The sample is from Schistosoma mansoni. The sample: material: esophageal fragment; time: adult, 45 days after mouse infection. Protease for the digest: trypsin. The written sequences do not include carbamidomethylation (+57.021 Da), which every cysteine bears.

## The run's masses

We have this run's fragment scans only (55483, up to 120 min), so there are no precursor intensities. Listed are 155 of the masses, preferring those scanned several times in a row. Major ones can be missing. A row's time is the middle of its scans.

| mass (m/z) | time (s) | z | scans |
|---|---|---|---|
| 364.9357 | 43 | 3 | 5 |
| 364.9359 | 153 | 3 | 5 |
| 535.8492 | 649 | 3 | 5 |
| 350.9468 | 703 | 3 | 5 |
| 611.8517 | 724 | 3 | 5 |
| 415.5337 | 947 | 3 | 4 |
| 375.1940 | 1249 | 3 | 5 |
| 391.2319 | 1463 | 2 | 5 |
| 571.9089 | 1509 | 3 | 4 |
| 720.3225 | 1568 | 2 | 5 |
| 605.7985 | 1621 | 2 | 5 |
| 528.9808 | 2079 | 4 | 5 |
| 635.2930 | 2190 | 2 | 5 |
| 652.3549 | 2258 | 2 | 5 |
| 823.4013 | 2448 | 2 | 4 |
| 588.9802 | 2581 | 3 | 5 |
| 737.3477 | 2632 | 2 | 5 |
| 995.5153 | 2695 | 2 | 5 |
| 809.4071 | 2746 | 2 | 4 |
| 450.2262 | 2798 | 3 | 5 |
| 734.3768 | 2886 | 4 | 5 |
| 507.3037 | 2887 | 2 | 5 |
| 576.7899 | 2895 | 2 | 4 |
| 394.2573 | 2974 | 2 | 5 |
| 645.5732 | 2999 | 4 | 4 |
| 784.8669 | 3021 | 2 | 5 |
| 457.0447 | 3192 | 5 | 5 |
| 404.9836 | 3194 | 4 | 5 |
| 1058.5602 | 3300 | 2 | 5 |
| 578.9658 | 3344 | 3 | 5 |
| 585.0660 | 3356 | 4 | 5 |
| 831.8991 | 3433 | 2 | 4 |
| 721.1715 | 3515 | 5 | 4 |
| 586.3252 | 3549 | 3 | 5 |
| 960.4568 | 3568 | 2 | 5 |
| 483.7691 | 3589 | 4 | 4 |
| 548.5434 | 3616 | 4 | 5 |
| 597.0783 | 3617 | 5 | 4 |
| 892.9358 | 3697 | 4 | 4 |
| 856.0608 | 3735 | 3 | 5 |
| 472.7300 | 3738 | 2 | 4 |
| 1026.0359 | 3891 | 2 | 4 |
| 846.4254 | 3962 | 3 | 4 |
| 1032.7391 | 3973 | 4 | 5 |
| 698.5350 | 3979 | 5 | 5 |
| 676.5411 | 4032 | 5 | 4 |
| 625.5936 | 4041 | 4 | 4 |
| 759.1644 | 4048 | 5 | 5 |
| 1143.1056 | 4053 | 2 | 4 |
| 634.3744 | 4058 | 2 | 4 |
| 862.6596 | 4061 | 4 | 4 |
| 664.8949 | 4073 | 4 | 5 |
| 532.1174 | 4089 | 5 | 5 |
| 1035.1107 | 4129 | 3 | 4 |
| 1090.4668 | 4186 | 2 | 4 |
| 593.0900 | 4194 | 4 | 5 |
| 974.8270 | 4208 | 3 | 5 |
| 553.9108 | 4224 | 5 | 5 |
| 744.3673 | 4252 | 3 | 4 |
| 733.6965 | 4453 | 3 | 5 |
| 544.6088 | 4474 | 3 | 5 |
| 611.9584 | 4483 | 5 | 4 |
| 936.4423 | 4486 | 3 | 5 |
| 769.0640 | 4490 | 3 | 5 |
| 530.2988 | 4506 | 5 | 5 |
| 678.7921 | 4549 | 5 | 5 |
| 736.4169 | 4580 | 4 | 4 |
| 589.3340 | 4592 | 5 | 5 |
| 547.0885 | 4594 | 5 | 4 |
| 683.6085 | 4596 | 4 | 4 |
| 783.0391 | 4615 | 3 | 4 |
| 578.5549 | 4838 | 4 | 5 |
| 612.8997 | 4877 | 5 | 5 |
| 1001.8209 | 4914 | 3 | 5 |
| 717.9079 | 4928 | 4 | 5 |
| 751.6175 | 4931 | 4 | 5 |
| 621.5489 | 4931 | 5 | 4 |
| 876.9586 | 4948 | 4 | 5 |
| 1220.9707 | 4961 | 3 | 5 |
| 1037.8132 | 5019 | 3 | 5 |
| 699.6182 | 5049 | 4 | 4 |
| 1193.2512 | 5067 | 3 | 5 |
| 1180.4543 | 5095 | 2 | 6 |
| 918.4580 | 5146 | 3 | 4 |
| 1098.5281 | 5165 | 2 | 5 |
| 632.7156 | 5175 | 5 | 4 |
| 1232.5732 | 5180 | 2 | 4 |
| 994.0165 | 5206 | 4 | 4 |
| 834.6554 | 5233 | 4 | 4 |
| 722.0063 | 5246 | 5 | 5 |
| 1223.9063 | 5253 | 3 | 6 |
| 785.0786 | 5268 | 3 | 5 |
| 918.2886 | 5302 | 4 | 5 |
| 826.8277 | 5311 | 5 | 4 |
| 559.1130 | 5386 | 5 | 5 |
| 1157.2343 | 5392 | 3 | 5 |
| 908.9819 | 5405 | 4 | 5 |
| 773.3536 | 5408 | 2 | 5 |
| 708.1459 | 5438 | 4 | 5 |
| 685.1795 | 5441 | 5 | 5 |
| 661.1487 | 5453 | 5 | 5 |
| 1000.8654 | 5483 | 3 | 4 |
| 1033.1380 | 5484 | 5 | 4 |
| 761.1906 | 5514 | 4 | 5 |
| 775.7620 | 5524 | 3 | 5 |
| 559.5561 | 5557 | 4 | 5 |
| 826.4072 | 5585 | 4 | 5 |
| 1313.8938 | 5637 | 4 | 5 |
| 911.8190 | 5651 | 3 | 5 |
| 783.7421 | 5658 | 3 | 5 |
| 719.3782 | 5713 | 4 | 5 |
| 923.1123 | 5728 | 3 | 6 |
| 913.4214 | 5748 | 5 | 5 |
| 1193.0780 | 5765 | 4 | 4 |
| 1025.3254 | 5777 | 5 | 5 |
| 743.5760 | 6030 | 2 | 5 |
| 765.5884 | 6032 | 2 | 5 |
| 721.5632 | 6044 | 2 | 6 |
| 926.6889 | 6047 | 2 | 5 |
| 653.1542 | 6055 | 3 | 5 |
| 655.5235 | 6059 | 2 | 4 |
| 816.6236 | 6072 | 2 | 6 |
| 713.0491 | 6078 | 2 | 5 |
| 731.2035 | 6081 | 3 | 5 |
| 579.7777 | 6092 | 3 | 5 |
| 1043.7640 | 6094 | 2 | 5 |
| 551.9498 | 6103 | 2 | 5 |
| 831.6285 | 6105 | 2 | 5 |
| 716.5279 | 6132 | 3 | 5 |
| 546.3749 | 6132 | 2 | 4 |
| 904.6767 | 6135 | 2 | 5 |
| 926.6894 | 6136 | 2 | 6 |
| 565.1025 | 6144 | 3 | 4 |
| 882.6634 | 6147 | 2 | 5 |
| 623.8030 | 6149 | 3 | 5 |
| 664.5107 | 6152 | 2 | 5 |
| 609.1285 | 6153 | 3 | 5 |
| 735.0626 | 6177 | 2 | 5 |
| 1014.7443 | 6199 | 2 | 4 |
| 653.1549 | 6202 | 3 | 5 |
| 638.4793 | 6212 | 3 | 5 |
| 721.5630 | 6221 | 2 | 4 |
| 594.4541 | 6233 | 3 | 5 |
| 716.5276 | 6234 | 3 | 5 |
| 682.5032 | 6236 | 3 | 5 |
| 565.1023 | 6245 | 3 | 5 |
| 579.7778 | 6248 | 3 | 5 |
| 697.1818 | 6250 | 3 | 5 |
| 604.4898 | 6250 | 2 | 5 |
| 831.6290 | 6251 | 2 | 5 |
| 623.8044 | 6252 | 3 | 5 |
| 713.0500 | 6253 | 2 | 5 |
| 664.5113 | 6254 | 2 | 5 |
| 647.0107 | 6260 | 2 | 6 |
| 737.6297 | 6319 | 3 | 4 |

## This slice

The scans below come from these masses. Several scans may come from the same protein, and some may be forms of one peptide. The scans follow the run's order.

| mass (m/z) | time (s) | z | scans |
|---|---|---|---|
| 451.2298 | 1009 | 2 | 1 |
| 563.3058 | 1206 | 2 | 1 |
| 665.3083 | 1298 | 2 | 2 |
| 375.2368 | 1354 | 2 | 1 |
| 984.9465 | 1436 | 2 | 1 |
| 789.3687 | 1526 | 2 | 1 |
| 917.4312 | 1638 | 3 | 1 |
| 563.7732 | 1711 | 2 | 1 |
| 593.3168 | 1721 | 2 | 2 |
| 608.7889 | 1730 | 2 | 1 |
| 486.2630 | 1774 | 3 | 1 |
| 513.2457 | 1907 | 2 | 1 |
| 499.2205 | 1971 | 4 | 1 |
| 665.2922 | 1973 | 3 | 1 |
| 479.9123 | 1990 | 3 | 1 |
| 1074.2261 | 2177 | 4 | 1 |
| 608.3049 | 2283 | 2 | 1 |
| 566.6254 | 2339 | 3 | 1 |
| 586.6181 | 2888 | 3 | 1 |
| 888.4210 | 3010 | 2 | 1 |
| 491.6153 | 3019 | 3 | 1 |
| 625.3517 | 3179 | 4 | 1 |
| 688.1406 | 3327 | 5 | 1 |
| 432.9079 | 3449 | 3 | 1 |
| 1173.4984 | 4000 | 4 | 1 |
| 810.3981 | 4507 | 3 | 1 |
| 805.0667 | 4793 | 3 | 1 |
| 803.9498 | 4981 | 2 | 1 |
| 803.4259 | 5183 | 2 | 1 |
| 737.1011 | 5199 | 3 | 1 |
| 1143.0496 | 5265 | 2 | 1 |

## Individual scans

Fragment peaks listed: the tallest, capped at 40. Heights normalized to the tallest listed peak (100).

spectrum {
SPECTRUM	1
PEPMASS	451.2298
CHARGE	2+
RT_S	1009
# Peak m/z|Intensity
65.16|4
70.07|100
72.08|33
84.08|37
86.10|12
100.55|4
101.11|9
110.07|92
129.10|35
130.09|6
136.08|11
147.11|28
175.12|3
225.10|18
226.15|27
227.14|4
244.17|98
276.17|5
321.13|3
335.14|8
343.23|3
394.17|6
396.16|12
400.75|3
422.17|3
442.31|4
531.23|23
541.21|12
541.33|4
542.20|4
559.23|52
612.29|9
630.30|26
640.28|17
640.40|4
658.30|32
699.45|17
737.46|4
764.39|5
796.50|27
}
Ions assigned:
  147.11 y1
  244.17 y2
  343.23 y3
  764.39 y7
  225.10 b2
  396.16 b4
  559.23 b5
  658.30 b6
  129.10 y1-H2O
  130.09 y1-NH3
  226.15 y2-H2O
  227.14 y2-NH3
  321.13 b3-H2O
  541.21 b5-H2O
  542.20 b5-NH3
  640.28 b6-H2O
  531.23 a5
  630.30 a6
  335.14 internal-NGY
  422.17 internal-SNGY
  70.07 imm. P
  72.08 imm. V
  84.08 imm. K-NH3
  101.11 imm. K
  110.07 imm. H
  136.08 imm. Y
Assignment: HSNGYVPK
P(correct): 0.99
Source protein: DUF3421 domain-containing protein (G4V7P2)

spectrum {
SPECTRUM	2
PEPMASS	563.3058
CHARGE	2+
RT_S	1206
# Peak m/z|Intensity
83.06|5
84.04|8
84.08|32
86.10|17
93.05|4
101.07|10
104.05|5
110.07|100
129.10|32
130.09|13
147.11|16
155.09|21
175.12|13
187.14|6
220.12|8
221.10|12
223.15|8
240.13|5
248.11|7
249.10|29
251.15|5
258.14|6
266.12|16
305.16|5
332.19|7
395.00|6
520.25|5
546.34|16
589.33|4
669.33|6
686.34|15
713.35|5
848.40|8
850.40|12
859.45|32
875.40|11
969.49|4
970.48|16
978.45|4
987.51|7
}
Ions assigned:
  147.11 y1
  589.33 y5
  266.12 b2
  129.10 y1-H2O
  130.09 y1-NH3
  248.11 b2-H2O
  249.10 b2-NH3
  520.25 b5-NH3
  848.40 b8-H2O
  101.07 a1
  84.04 imm. Q-NH3
  84.08 imm. K-NH3
  86.10 imm. L/I
  110.07 imm. H
Assignment: QHGTLTNNIK
P(correct): 0.90
Source protein: Glutathione peroxidase (GPX1, Q00277)

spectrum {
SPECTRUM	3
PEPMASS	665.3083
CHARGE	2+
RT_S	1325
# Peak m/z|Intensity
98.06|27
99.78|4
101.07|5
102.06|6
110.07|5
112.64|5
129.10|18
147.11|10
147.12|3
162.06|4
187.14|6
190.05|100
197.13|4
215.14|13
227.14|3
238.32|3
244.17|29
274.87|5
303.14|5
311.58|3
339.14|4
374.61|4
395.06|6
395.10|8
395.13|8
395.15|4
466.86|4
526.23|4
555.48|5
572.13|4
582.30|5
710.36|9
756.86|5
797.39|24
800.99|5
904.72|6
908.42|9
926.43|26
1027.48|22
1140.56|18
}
Ions assigned:
  147.11 y1
  244.17 y2
  582.30 y5
  710.36 y6
  797.39 y7
  926.43 y8
  1027.48 y9
  1140.56 y10
  190.05 b1
  303.14 b2
  129.10 y1-H2O
  227.14 y2-NH3
  908.42 y8-H2O
  162.06 a1
  187.14 internal-LT-CO
  197.13 internal-LT-H2O
  215.14 internal-LT
  339.14 internal-NSH
  101.07 imm. Q
  102.06 imm. E
  110.07 imm. H
Assignment: [Acetyl]-M[Oxidation]LTESQNSHPK
P(correct): 0.99
Source protein: 26S proteasome subunit S9, putative (A0A3Q0KGQ2)

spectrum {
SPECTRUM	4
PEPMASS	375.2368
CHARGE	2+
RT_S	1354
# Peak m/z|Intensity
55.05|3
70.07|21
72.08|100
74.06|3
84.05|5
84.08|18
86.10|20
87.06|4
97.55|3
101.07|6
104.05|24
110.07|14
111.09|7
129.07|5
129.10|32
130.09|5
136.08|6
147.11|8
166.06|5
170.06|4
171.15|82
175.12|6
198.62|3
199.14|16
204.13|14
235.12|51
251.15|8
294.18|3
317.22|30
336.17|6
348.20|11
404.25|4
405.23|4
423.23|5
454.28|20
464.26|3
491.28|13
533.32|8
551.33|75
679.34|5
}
Ions assigned:
  147.11 y1
  204.13 y2
  317.22 y3
  454.28 y4
  551.33 y5
  199.14 b2
  129.10 y1-H2O
  130.09 y1-NH3
  171.15 a2
  235.12 internal-PH
  251.15 internal-HL
  348.20 internal-PHL
  405.23 internal-PHLG
  70.07 imm. P
  72.08 imm. V
  84.08 imm. K-NH3
  86.10 imm. L/I
  110.07 imm. H
Assignment: VVPHLGK
P(correct): 0.99
Source protein: DUF3421 domain-containing protein (G4V7P2)

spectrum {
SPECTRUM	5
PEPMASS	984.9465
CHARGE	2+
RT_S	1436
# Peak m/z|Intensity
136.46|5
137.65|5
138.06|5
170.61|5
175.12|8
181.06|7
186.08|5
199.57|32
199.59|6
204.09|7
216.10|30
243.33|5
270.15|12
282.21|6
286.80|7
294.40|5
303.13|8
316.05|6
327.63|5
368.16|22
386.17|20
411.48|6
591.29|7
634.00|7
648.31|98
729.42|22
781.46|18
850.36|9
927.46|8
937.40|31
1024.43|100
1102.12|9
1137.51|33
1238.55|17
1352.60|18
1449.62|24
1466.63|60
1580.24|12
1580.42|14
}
Ions assigned:
  175.12 y1
  591.29 y6
  648.31 y7
  850.36 y9
  937.40 y10
  1024.43 y11
  1137.51 y12
  1238.55 y13
  1352.60 y14
  1466.63 y15
  216.10 b2
  303.13 b3
  1449.62 y15-NH3
  386.17 b4-H2O
  927.46 b9-H2O
Assignment: SQSTVNNTLSSSN[Deamidated]GGSGSQR
P(correct): 0.98
Source protein: Microtubule-associated protein (A0A3Q0KRD3)

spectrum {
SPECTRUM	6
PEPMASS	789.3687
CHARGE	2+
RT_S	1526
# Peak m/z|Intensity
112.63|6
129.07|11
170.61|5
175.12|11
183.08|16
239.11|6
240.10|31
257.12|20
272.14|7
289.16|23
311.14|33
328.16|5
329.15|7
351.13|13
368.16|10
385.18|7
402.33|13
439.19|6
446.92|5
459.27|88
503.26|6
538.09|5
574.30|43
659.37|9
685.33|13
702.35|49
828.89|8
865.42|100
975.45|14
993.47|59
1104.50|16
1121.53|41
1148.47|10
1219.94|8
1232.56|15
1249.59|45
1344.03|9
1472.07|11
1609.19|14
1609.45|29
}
Ions assigned:
  175.12 y1
  289.16 y2
  459.27 y4
  574.30 y5
  702.35 y6
  865.42 y7
  993.47 y8
  1121.53 y9
  1249.59 y10
  329.15 b3
  272.14 y2-NH3
  685.33 y6-NH3
  975.45 y8-H2O
  1104.50 y9-NH3
  1232.56 y10-NH3
  183.08 b2-H2O
  311.14 b3-H2O
  439.19 b4-H2O
  257.12 internal-QQ
  328.16 internal-AQQ
  385.18 internal-QQQ
Assignment: EAQQQQYQDGINR
P(correct): 0.99
Source protein: Secreted phosphoprotein 1 (A0A5K4FAZ4)

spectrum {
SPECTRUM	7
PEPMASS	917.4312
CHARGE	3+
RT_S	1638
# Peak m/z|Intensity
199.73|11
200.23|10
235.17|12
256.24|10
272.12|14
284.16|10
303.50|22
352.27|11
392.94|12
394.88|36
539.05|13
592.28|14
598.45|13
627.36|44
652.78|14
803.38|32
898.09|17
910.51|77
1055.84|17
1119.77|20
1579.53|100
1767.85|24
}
Ions assigned: nothing assigned
Assignment: none found

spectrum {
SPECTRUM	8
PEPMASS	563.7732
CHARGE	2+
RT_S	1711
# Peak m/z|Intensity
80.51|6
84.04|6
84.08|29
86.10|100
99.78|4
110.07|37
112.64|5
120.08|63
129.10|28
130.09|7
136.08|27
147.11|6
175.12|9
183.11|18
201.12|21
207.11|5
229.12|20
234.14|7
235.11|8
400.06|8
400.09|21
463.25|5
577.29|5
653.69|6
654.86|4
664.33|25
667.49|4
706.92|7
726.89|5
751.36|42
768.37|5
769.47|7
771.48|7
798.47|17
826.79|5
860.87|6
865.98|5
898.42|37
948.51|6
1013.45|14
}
Ions assigned:
  147.11 y1
  234.14 y2
  463.25 y4
  577.29 y5
  664.33 y6
  751.36 y7
  898.42 y8
  1013.45 y9
  229.12 b2
  129.10 y1-H2O
  130.09 y1-NH3
  201.12 a2
  207.11 internal-FS-CO
  235.11 internal-FS
  84.04 imm. Q-NH3
  84.08 imm. K-NH3
  86.10 imm. L/I
  120.08 imm. F
Assignment: LDFSSNTQSK
P(correct): 0.99
Source protein: Microtubule-associated protein (A0A3Q0KRD3)

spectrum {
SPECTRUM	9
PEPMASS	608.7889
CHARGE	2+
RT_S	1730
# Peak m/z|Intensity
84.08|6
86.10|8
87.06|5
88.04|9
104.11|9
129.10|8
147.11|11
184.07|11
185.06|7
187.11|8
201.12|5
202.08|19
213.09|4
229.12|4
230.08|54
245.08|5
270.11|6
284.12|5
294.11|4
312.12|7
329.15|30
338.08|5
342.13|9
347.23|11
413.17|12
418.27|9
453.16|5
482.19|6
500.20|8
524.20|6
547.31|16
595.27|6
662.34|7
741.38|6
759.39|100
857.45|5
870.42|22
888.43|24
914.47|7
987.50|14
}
Ions assigned:
  147.11 y1
  347.23 y3
  418.27 y4
  547.31 y5
  662.34 y6
  759.39 y7
  888.43 y8
  987.50 y9
  230.08 b2
  329.15 b3
  129.10 y1-H2O
  741.38 y7-H2O
  870.42 y8-H2O
  312.12 b3-NH3
  87.06 a1
  202.08 a2
  201.12 internal-SI
  213.09 internal-PD
  229.12 internal-VE
  245.08 internal-DE
  342.13 internal-EPD
  413.17 internal-PDEA
  500.20 internal-PDEAS
  84.08 imm. K-NH3
  86.10 imm. L/I
  88.04 imm. D
Assignment: NDVEPDEASIK
P(correct): 0.99
Source protein: 26S proteasome subunit S9, putative (A0A3Q0KGQ2)

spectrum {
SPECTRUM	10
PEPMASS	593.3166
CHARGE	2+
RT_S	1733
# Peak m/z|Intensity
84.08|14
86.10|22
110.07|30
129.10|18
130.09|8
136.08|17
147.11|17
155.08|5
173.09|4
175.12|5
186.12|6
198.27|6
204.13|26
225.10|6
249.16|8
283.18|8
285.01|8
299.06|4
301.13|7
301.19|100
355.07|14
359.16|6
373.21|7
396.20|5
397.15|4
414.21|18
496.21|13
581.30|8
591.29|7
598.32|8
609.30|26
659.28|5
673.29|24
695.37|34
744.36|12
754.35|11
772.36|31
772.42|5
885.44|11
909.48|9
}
Ions assigned:
  147.11 y1
  204.13 y2
  301.19 y3
  772.42 y8
  909.48 y9
  414.21 b3
  673.29 b6
  772.36 b7
  885.44 b8
  129.10 y1-H2O
  130.09 y1-NH3
  186.12 y2-H2O
  283.18 y3-H2O
  396.20 b3-H2O
  754.35 b7-H2O
  249.16 a2
  744.36 a7
  155.08 internal-PG
  225.10 internal-HS
  301.13 internal-YH
  359.16 internal-SGDV
  397.15 internal-HSGD
  84.08 imm. K-NH3
  86.10 imm. L/I
  110.07 imm. H
  136.08 imm. Y
Assignment: IYHSGDVIPGK
P(correct): 0.99
Source protein: DUF3421 domain-containing protein (G4V7P2)

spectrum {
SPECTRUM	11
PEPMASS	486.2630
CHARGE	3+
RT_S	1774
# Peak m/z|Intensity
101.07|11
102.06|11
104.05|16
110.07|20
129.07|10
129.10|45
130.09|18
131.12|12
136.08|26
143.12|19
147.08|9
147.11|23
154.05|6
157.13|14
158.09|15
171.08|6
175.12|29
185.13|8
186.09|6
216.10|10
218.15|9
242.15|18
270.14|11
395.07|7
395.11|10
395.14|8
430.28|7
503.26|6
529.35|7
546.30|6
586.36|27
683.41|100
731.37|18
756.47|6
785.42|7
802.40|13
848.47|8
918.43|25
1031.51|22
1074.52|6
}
Ions assigned:
  175.12 y1
  546.30 y4
  918.43 y7
  1031.51 y8
  242.15 b2
  158.09 y1-NH3
  101.07 imm. Q
  102.06 imm. E
Assignment: LQAIIDQEDKQR
P(correct): 0.90
Source protein: Ribosome biogenesis regulatory protein (A0A5K4F957)

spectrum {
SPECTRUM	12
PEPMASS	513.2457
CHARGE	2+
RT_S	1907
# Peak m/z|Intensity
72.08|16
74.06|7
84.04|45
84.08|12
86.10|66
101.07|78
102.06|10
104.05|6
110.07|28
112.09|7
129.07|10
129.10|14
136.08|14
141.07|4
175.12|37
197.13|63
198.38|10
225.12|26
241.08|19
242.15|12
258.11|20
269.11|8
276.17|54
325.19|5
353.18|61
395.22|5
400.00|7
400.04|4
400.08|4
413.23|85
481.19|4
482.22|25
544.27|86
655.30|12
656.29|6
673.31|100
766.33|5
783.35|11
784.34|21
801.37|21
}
Ions assigned:
  175.12 y1
  276.17 y2
  413.23 y3
  544.27 y4
  673.31 y5
  801.37 y6
  225.12 b2
  353.18 b3
  482.22 b4
  395.22 y3-H2O
  655.30 y5-H2O
  783.35 y6-H2O
  784.34 y6-NH3
  84.04 a1
  197.13 a2
  325.19 a3
  242.15 internal-LQ
  258.11 internal-QE
  269.11 internal-MH
  74.06 imm. T
  86.10 imm. L/I
  101.07 imm. Q
  102.06 imm. E
  104.05 imm. M
  110.07 imm. H
  112.09 imm. R-NH3
Assignment: [Gln->pyro-Glu]-QLQEMHTR
P(correct): 0.99
Source protein: Glutathione peroxidase (GPX1, Q00277)

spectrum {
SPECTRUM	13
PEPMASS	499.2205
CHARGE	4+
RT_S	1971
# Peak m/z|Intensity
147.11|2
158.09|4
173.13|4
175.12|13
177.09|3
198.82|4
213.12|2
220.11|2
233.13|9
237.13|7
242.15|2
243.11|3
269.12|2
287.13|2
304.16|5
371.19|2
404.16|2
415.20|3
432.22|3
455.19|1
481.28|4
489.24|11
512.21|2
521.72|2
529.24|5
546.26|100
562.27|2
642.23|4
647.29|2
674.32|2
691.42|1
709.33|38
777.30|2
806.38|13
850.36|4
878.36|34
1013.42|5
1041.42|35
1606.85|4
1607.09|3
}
Ions assigned:
  175.12 y1
  304.16 y2
  432.22 y3
  489.24 y4
  546.26 y5
  709.33 y6
  806.38 y7
  237.13 b2
  647.29 b6
  404.16 b7^2
  878.36 b8
  1041.42 b9
  158.09 y1-NH3
  287.13 y2-NH3
  415.20 y3-NH3
  529.24 y5-NH3
  512.21 b9-H2O^2
  850.36 a8
  1013.42 a9
  243.11 internal-GGQ
Assignment: VHESHGCAYFPYGGQER
P(correct): 0.99
Source protein: DUF3421 domain-containing protein (G4V7P2)

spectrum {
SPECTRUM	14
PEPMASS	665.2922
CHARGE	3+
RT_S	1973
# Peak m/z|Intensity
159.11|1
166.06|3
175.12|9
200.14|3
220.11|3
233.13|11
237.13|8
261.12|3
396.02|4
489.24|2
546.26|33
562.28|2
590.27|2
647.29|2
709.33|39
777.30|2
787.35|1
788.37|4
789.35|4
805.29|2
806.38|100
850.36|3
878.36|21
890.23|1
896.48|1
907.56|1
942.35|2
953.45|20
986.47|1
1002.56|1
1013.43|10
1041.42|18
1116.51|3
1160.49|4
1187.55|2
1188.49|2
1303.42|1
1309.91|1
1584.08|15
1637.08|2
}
Same neutral mass as scan 13, in a different charge state and at about the same time. The peaks in common include that scan's b6, b8, b9, y1, y4, y5, y6 and y7.
Ions assigned:
  175.12 y1
  489.24 y4
  546.26 y5
  709.33 y6
  806.38 y7
  953.45 y8
  1116.51 y9
  1187.55 y10
  237.13 b2
  590.27 b5
  647.29 b6
  878.36 b8
  1041.42 b9
  1188.49 b10
  788.37 y7-H2O
  789.35 y7-NH3
  562.28 a5
  850.36 a8
  1013.43 a9
  1160.49 a10
  233.13 internal-PY-CO
  261.12 internal-PY
Assignment: VHESHGCAYFPYGGQER
P(correct): 0.99
Source protein: DUF3421 domain-containing protein (G4V7P2)

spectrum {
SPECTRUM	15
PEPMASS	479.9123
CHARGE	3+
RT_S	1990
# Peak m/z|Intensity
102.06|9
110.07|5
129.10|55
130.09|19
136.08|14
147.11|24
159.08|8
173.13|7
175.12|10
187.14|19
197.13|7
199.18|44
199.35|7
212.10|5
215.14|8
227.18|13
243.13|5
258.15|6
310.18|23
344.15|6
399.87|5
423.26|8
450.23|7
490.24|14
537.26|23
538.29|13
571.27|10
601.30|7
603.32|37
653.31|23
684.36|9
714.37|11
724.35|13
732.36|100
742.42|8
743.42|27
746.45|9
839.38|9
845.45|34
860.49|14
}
Ions assigned:
  147.11 y1
  310.18 y2
  423.26 y3
  538.29 y4
  653.31 y5
  724.35 y6
  839.38 y7
  129.10 y1-H2O
  130.09 y1-NH3
  344.15 internal-DDL
  136.08 imm. Y
Assignment: IKVNGSDADDLYK
P(correct): 0.99
Source protein: Glutathione peroxidase (GPX1, Q00277)
Probable co-eluting peptide: ILELNSNR (2+), giving y1 175.12, b2 227.18, y4 490.24, y5 603.32, y6 732.36, y7 845.45

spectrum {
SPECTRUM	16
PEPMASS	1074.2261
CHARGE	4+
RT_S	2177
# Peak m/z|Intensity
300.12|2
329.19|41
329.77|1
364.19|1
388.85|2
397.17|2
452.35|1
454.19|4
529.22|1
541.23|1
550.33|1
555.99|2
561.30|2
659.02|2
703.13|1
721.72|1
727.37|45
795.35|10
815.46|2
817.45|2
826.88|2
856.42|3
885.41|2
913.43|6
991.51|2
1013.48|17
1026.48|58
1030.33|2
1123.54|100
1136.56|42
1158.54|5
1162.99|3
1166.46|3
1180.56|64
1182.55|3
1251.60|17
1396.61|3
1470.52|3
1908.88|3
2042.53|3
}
Ions assigned: nothing assigned
Assignment: no confident match

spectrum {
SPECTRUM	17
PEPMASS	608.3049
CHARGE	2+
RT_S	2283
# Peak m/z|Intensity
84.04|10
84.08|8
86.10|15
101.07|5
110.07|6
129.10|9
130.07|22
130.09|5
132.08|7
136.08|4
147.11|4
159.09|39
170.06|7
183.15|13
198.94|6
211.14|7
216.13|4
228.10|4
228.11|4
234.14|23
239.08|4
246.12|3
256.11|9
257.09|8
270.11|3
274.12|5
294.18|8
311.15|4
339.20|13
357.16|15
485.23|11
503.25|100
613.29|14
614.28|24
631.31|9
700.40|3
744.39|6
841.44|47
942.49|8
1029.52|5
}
Ions assigned:
  147.11 y1
  234.14 y2
  503.25 y5
  631.31 y6
  744.39 y7
  841.44 y8
  942.49 y9
  1029.52 y10
  274.12 b2
  129.10 y1-H2O
  130.09 y1-NH3
  216.13 y2-H2O
  485.23 y5-H2O
  613.29 y6-H2O
  614.28 y6-NH3
  256.11 b2-H2O
  357.16 b3-H2O
  246.12 a2
  183.15 internal-PI-CO
  211.14 internal-PI
  270.11 internal-PGD
  339.20 internal-PIQ
  84.04 imm. Q-NH3
  84.08 imm. K-NH3
  86.10 imm. L/I
  101.07 imm. Q
  159.09 imm. W
Assignment: WSTPIQPGDSK
P(correct): 0.99
Source protein: Secreted phosphoprotein 1 (A0A5K4FAZ4)

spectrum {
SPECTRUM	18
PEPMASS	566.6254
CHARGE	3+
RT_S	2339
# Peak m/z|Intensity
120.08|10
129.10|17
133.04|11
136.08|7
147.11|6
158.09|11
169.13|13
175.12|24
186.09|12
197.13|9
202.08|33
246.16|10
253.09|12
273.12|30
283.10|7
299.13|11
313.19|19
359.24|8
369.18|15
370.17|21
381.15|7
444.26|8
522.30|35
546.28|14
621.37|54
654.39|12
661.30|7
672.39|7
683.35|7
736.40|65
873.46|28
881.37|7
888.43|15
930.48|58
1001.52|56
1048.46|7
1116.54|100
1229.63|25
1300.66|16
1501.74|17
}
Ions assigned:
  175.12 y1
  246.16 y2
  359.24 y3
  522.30 y4
  621.37 y5
  736.40 y6
  873.46 y7
  930.48 y8
  1001.52 y9
  1116.54 y10
  1229.63 y11
  1300.66 y12
  1501.74 y14
  197.13 b2
  158.09 y1-NH3
  169.13 a2
  186.09 internal-NA
  202.08 internal-SN
  253.09 internal-HD
  273.12 internal-SNA
  299.13 internal-PSN
  370.17 internal-PSNA
  381.15 internal-DAGH
  136.08 imm. Y
Assignment: VPSNAIDAGHDVYIAR
P(correct): 0.99
Source protein: DUF3421 domain-containing protein (G4V7P2)

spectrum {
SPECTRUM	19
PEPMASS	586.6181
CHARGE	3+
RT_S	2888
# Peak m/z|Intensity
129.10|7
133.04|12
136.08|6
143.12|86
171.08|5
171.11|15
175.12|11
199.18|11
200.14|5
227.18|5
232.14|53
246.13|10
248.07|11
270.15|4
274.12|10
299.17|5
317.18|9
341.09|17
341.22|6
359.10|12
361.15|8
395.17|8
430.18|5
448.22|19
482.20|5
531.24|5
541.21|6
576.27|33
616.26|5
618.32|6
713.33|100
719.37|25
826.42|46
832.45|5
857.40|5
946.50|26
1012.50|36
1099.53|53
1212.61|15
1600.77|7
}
Ions assigned:
  175.12 y1
  232.14 y2
  448.22 y4
  576.27 y5
  713.33 y6
  826.42 y7
  1012.50 y8
  1099.53 y9
  1212.61 y10
  171.11 b2
  299.17 b3
  143.12 a2
  246.13 internal-CL-CO
  248.07 internal-SC
  274.12 internal-CL
  361.15 internal-SCL
  482.20 internal-HQTD
  133.04 imm. C(cam)
Assignment: GIQSCLSWIHQTDGR
P(correct): 0.99
Source protein: DUF3421 domain-containing protein (G4V7P2)
Probable co-eluting peptide: LLNITSIQDR (2+), giving b2 227.18, b3 341.22, y5 618.32, y6 719.37, y7 832.45, y8 946.50

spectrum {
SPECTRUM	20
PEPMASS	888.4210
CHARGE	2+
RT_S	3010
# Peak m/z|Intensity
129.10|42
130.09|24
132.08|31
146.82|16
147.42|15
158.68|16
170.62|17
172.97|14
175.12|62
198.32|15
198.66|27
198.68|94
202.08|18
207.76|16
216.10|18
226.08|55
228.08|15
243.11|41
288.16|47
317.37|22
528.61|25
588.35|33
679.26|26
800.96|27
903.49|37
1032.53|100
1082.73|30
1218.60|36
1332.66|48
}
Ions assigned:
  175.12 y1
  588.35 y5
  903.49 y8
  1032.53 y9
  1218.60 y10
  1332.66 y11
  243.11 b2
  226.08 b2-NH3
  202.08 internal-NS
  216.10 internal-TN
  288.16 internal-SVT
Assignment: NQNSNWEESVTNVVR
P(correct): 0.99
Source protein: Vacuolar protein sorting-associated protein 35 (A0A3Q0KT62)

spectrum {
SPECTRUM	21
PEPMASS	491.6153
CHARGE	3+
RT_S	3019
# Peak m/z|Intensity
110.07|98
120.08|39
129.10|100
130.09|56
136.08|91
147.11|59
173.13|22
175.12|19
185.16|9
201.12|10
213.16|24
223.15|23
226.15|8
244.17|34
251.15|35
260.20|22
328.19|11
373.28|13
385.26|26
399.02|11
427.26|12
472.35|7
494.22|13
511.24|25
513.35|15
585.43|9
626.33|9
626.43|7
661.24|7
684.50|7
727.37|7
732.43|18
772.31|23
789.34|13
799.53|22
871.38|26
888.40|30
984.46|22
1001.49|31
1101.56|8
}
Ions assigned:
  147.11 y1
  260.20 y2
  373.28 y3
  472.35 y4
  585.43 y5
  684.50 y6
  799.53 y7
  511.24 b4
  789.34 b6
  888.40 b7
  1001.49 b8
  129.10 y1-H2O
  130.09 y1-NH3
  494.22 b4-NH3
  772.31 b6-NH3
  871.38 b7-NH3
  984.46 b8-NH3
  185.16 internal-VL-CO
  213.16 internal-VL
  328.19 internal-DVL
  427.26 internal-DVLV
  110.07 imm. H
  136.08 imm. Y
Assignment: KMNHYDVLVLIK
P(correct): 0.99
Source protein: DUF3421 domain-containing protein (G4V7P2)

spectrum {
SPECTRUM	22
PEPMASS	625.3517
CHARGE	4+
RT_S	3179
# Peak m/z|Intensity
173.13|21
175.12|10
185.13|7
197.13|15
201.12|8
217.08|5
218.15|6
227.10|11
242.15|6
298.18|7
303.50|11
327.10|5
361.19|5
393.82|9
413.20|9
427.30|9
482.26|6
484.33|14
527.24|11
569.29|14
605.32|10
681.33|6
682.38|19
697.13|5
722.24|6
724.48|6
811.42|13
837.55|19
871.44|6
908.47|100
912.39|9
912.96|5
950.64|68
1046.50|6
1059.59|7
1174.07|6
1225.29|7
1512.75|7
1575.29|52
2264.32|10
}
Ions assigned:
  218.15 y2
  482.26 y4
  569.29 y5
  682.38 y6
  811.42 y7
  908.47 y8
  427.30 b4
  724.48 b7
  837.55 b8
  950.64 b9
  1059.59 b20^2
  201.12 y2-NH3
  197.13 internal-PV
  217.08 internal-TD
  227.10 internal-PE
  298.18 internal-PSL
  413.20 internal-PVTD
  527.24 internal-PVTDN
Assignment: KGIKPSLLIPVTDNNPEISTYAK
P(correct): 0.99
Source protein: Vacuolar protein sorting-associated protein 35 (A0A3Q0KT62)

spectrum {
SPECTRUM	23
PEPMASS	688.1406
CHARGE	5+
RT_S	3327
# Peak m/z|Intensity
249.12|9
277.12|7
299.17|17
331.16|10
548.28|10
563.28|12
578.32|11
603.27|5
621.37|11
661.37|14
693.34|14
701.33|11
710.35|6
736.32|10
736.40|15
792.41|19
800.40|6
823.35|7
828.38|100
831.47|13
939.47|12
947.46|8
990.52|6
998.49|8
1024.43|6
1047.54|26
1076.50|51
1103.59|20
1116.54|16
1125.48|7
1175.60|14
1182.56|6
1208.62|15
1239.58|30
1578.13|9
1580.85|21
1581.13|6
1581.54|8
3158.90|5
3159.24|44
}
Compared with scan 18, the neutral mass is about 1738.81 Da heavier. Shared peaks include that scan's y5, y6 and y10.
Ions assigned:
  621.37 y5
  736.40 y6
  1116.54 y10
  299.17 b3
  1182.56 b10
Assignment: GIQSCLSWIHQTDGRVPSNAIDAGHDVYIAR
P(correct): 0.60
Lower-ranked matches: something unlisted (confidence 0.40)
Source protein: DUF3421 domain-containing protein (G4V7P2), if the peptide is right

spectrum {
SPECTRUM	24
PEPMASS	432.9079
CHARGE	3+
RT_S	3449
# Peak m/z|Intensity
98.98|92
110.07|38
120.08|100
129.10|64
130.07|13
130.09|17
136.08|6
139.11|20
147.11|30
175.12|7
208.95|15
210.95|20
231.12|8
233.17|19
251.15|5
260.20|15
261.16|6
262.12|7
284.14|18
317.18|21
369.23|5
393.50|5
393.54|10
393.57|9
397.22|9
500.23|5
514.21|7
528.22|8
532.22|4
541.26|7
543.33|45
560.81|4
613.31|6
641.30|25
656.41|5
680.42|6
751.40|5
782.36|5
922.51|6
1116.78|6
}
Ions assigned:
  147.11 y1
  260.20 y2
  543.33 y4
  656.41 y5
  922.51 y7
  261.16 b2
  641.30 b5
  129.10 y1-H2O
  130.09 y1-NH3
  233.17 a2
  251.15 internal-HL
  262.12 internal-FN
  284.14 internal-PW
  397.22 internal-LPW
  528.22 internal-FNEH
  110.07 imm. H
  120.08 imm. F
Assignment: IFNEHLPWLK
P(correct): 0.99
Source protein: Microtubule-associated protein (A0A3Q0KRD3)

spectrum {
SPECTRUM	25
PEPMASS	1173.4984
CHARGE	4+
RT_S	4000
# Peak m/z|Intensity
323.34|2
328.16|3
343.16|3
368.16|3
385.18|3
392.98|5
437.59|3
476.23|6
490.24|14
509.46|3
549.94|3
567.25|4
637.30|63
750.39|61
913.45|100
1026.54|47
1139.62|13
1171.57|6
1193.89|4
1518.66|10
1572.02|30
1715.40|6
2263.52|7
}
Ions assigned:
  490.24 y4
  637.30 y5
  750.39 y6
  913.45 y7
  1026.54 y8
  1139.62 y9
  567.25 b5-H2O
  328.16 internal-AQQ
  385.18 internal-QQQ
Assignment: EAQQQQYQDGINRIDEDNDDHDDGYDDDNELLYLFNSNR via the M+1 peak
P(correct): 0.30
Lower-ranked matches: EAQQQQYQDGIN[Deamidated]RIDEDNDDHDDGYDDDNELLYLFNSNR (confidence 0.10); EAQQQQYQDGINRIDEDN[Deamidated]DDHDDGYDDDNELLYLFNSNR (confidence 0.10); EAQQQQYQDGINRIDEDNDDHDDGYDDDN[Deamidated]ELLYLFNSNR (confidence 0.05); something unlisted (confidence 0.45)
Source protein: Secreted phosphoprotein 1 (A0A5K4FAZ4), if the peptide is right

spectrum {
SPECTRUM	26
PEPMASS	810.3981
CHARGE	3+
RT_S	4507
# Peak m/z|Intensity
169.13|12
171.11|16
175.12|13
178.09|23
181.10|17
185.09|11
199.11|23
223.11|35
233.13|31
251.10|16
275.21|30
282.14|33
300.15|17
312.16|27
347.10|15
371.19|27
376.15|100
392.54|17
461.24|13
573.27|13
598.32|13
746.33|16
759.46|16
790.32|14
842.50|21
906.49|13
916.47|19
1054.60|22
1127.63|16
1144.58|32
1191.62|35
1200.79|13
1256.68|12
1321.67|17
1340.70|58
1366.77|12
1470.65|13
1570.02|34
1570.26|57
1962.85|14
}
Ions assigned:
  275.21 y2
  759.46 y6
  906.49 y7
  1191.62 y10
  251.10 b2
  842.50 y7-CH4SO
  1127.63 y10-CH4SO
  1256.68 y11-CH4SO
  223.11 a2
Assignment: YSPTTAPYDIEGDIM[Oxidation]ELLEKK
P(correct): 0.90
Source protein: Glutathione peroxidase (GPX1, Q00277)

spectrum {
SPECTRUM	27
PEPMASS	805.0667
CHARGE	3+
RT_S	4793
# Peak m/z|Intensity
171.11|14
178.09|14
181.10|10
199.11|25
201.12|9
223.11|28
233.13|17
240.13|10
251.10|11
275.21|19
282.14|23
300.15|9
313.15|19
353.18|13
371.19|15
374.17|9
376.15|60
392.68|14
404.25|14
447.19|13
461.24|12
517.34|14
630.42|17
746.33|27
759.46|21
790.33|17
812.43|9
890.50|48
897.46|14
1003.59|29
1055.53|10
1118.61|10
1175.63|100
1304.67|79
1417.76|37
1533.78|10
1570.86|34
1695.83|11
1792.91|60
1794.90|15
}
Compared with scan 26, the neutral mass is about 15.99 Da lighter. Shared peaks include scan 26's b2, y2 and y6. Shifted by that mass: scan 26's y7 to 890.50, y10 to 1175.63.
Ions assigned:
  275.21 y2
  404.25 y3
  517.34 y4
  630.42 y5
  759.46 y6
  890.50 y7
  1003.59 y8
  1118.61 y9
  1175.63 y10
  1304.67 y11
  1417.76 y12
  1695.83 y14
  1792.91 y15
  251.10 b2
  223.11 a2
  171.11 internal-PT-CO
  181.10 internal-PT-H2O
  199.11 internal-PT
  282.14 internal-PTT-H2O
  300.15 internal-PTT
  371.19 internal-PTTA
  374.17 internal-IME
  376.15 internal-PYD
  447.19 internal-APYD
Assignment: YSPTTAPYDIEGDIMELLEKK
P(correct): 0.99
Source protein: Glutathione peroxidase (GPX1, Q00277)

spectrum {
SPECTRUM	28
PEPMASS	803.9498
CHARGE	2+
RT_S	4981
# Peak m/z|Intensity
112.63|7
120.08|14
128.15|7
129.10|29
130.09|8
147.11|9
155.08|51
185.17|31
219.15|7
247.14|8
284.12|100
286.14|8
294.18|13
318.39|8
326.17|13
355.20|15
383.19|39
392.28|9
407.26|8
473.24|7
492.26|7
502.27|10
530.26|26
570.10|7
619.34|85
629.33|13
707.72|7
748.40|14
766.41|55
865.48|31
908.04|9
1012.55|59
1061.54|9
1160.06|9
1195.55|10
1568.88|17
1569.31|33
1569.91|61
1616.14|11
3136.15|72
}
Ions assigned:
  147.11 y1
  294.18 y2
  407.26 y3
  619.34 y5
  766.41 y6
  865.48 y7
  1012.55 y8
  129.10 y1-H2O
  130.09 y1-NH3
  748.40 y6-H2O
  185.17 a2
  284.12 internal-PGE
  286.14 internal-GEV
  326.17 internal-PDL
  383.19 internal-VPGE
  473.24 internal-FPDL
  530.26 internal-PGEVF
  629.33 internal-PGEVFV
  120.08 imm. F
Assignment: LVPGEVFVFPDLFK
P(correct): 0.99
Source protein: Large ribosomal subunit protein uL23m (A0A5K4FEH6)

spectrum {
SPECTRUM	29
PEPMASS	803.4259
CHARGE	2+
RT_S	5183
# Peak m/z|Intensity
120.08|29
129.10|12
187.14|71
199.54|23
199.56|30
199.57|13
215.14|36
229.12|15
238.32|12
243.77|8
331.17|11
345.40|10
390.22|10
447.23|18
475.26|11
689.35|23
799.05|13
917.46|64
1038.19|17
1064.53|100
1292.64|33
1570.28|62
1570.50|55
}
Ions assigned:
  390.22 y4
  447.23 y5
  689.35 y7
  917.46 y9
  1064.53 y10
  1292.64 y12
  215.14 b2
  187.14 a2
  229.12 internal-DL
  475.26 internal-VDLF
  120.08 imm. F
Assignment: TLVDLFLDLEGGTGR
P(correct): 0.99
Source protein: 26S proteasome subunit S9, putative (A0A3Q0KGQ2)

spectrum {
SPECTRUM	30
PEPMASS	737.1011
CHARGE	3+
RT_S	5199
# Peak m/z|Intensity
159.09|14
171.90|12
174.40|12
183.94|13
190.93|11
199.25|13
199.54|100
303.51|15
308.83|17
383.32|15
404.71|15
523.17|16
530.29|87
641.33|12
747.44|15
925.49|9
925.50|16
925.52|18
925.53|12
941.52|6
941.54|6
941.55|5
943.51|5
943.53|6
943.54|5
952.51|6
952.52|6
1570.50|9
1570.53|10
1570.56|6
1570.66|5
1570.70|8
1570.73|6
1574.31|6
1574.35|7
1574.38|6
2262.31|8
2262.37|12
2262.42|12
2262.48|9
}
Ions assigned:
  530.29 y5
  941.54 y9
  943.53 b10
  641.33 y6-NH3
  925.52 b10-H2O
Assignment: NGAGKTTLLSILVGILQPTQGK
P(correct): 0.60
Lower-ranked matches: something unlisted (confidence 0.40)
Source protein: ATP-binding cassette sub-family A member 1 (A0A5K4FBX6), if the peptide is right

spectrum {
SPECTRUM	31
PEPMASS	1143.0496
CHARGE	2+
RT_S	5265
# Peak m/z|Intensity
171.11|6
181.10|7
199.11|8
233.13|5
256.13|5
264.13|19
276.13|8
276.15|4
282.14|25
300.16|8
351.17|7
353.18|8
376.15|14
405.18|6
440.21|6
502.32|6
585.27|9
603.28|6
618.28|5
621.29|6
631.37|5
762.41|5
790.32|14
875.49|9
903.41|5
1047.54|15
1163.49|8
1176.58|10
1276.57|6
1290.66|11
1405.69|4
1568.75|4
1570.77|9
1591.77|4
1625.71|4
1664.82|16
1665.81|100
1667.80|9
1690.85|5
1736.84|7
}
Compared with scan 27, this peptide measures about 128.09 Da lighter. Moved by the same mass: scan 27's y3 to 276.15 (y2 here), y5 to 502.32 (y4 here), y6 to 631.37 (y5 here), y7 to 762.41 (y6 here), y8 to 875.49 (y7 here).
Ions assigned:
  276.15 y2
  502.32 y4
  631.37 y5
  762.41 y6
  875.49 y7
  1047.54 y9
  1176.58 y10
  1664.82 y14
  621.29 b6
  603.28 b6-H2O
Assignment: YSPTTAPYDIEGDIMELLEK
P(correct): 0.90
Source protein: Glutathione peroxidase (GPX1, Q00277)

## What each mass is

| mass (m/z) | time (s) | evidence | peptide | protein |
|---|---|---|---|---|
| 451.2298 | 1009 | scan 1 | HSNGYVPK | DUF3421 domain-containing protein (G4V7P2) |
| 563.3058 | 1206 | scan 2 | QHGTLTNNIK | GPX1 |
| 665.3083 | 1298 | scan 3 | [Acetyl]-M[Oxidation]LTESQNSHPK | 26S proteasome subunit S9, putative (A0A3Q0KGQ2) |
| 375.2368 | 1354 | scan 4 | VVPHLGK | DUF3421 domain-containing protein (G4V7P2) |
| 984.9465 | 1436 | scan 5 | SQSTVNNTLSSSN[Deamidated]GGSGSQR | Microtubule-associated protein (A0A3Q0KRD3) |
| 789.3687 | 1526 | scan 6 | EAQQQQYQDGINR | Secreted phosphoprotein 1 (A0A5K4FAZ4) |
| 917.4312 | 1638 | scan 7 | unassigned | - |
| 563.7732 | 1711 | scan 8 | LDFSSNTQSK | Microtubule-associated protein (A0A3Q0KRD3) |
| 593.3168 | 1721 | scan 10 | IYHSGDVIPGK | DUF3421 domain-containing protein (G4V7P2) |
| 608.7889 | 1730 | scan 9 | NDVEPDEASIK | 26S proteasome subunit S9, putative (A0A3Q0KGQ2) |
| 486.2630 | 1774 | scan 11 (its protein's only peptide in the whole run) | LQAIIDQEDKQR | Ribosome biogenesis regulatory protein (A0A5K4F957) (rests on one peptide) |
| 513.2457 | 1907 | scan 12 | [Gln->pyro-Glu]-QLQEMHTR | GPX1 |
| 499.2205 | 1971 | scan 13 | VHESHGCAYFPYGGQER | DUF3421 domain-containing protein (G4V7P2) |
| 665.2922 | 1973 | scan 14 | VHESHGCAYFPYGGQER | DUF3421 domain-containing protein (G4V7P2) |
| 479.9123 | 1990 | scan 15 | IKVNGSDADDLYK | GPX1 |
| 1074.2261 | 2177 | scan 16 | unassigned | - |
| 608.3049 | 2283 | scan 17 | WSTPIQPGDSK | Secreted phosphoprotein 1 (A0A5K4FAZ4) |
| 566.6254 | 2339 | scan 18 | VPSNAIDAGHDVYIAR | DUF3421 domain-containing protein (G4V7P2) |
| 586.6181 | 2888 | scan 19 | GIQSCLSWIHQTDGR | DUF3421 domain-containing protein (G4V7P2) |
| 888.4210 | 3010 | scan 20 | NQNSNWEESVTNVVR | Vacuolar protein sorting-associated protein 35 (A0A3Q0KT62) |
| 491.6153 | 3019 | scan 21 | KMNHYDVLVLIK | DUF3421 domain-containing protein (G4V7P2) |
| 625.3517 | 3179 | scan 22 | KGIKPSLLIPVTDNNPEISTYAK | Vacuolar protein sorting-associated protein 35 (A0A3Q0KT62) |
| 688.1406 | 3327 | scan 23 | GIQSCLSWIHQTDGRVPSNAIDAGHDVYIAR (uncertain) | DUF3421 domain-containing protein (G4V7P2), if the peptide is right |
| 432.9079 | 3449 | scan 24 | IFNEHLPWLK | Microtubule-associated protein (A0A3Q0KRD3) |
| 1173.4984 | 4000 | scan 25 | EAQQQQYQDGINRIDEDNDDHDDGYDDDNELLYLFNSNR via the M+1 peak (only a guess) | Secreted phosphoprotein 1 (A0A5K4FAZ4), if the peptide is right |
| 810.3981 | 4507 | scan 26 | YSPTTAPYDIEGDIM[Oxidation]ELLEKK | GPX1 |
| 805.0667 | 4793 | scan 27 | YSPTTAPYDIEGDIMELLEKK | GPX1 |
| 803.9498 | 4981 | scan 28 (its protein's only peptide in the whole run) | LVPGEVFVFPDLFK | Large ribosomal subunit protein uL23m (A0A5K4FEH6) (rests on one peptide) |
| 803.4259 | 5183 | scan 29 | TLVDLFLDLEGGTGR | 26S proteasome subunit S9, putative (A0A3Q0KGQ2) |
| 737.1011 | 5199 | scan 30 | NGAGKTTLLSILVGILQPTQGK (uncertain) | ATP-binding cassette sub-family A member 1 (A0A5K4FBX6), if the peptide is right |
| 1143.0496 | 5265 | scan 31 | YSPTTAPYDIEGDIMELLEK | GPX1 |

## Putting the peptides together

- Scans 1, 4, 10, 13, 14, 18, 19 and 21: 7 peptides of DUF3421 domain-containing protein (G4V7P2). These scans cover residues 7-55, 91-98 and 128-156 of its 156 residues. Scan 23 may belong here too.
- Scans 2, 12, 15, 26, 27 and 31: 5 peptides of Glutathione peroxidase (GPX1, Q00277). These scans cover residues 52-59, 104-116, 122-131 and 149-169 of its 169 residues.
- Scans 3, 9 and 29: 3 peptides of 26S proteasome subunit S9, putative (A0A3Q0KGQ2). These scans cover residues 1-11, 27-37 and 84-98 of its 415 residues.
- Scans 5, 8 and 24: 3 peptides of Microtubule-associated protein (A0A3Q0KRD3). These scans cover residues 171-190, 294-303 and 353-362 of its 410 residues.
- Scans 6 and 17: 2 peptides of Secreted phosphoprotein 1 (A0A5K4FAZ4). These scans cover residues 37-49 and 167-177 of its 231 residues. Scan 25 may belong here too.
- Scans 20 and 22: 2 peptides of Vacuolar protein sorting-associated protein 35 (A0A3Q0KT62). These scans cover residues 770-784 and 908-930 of its 1070 residues.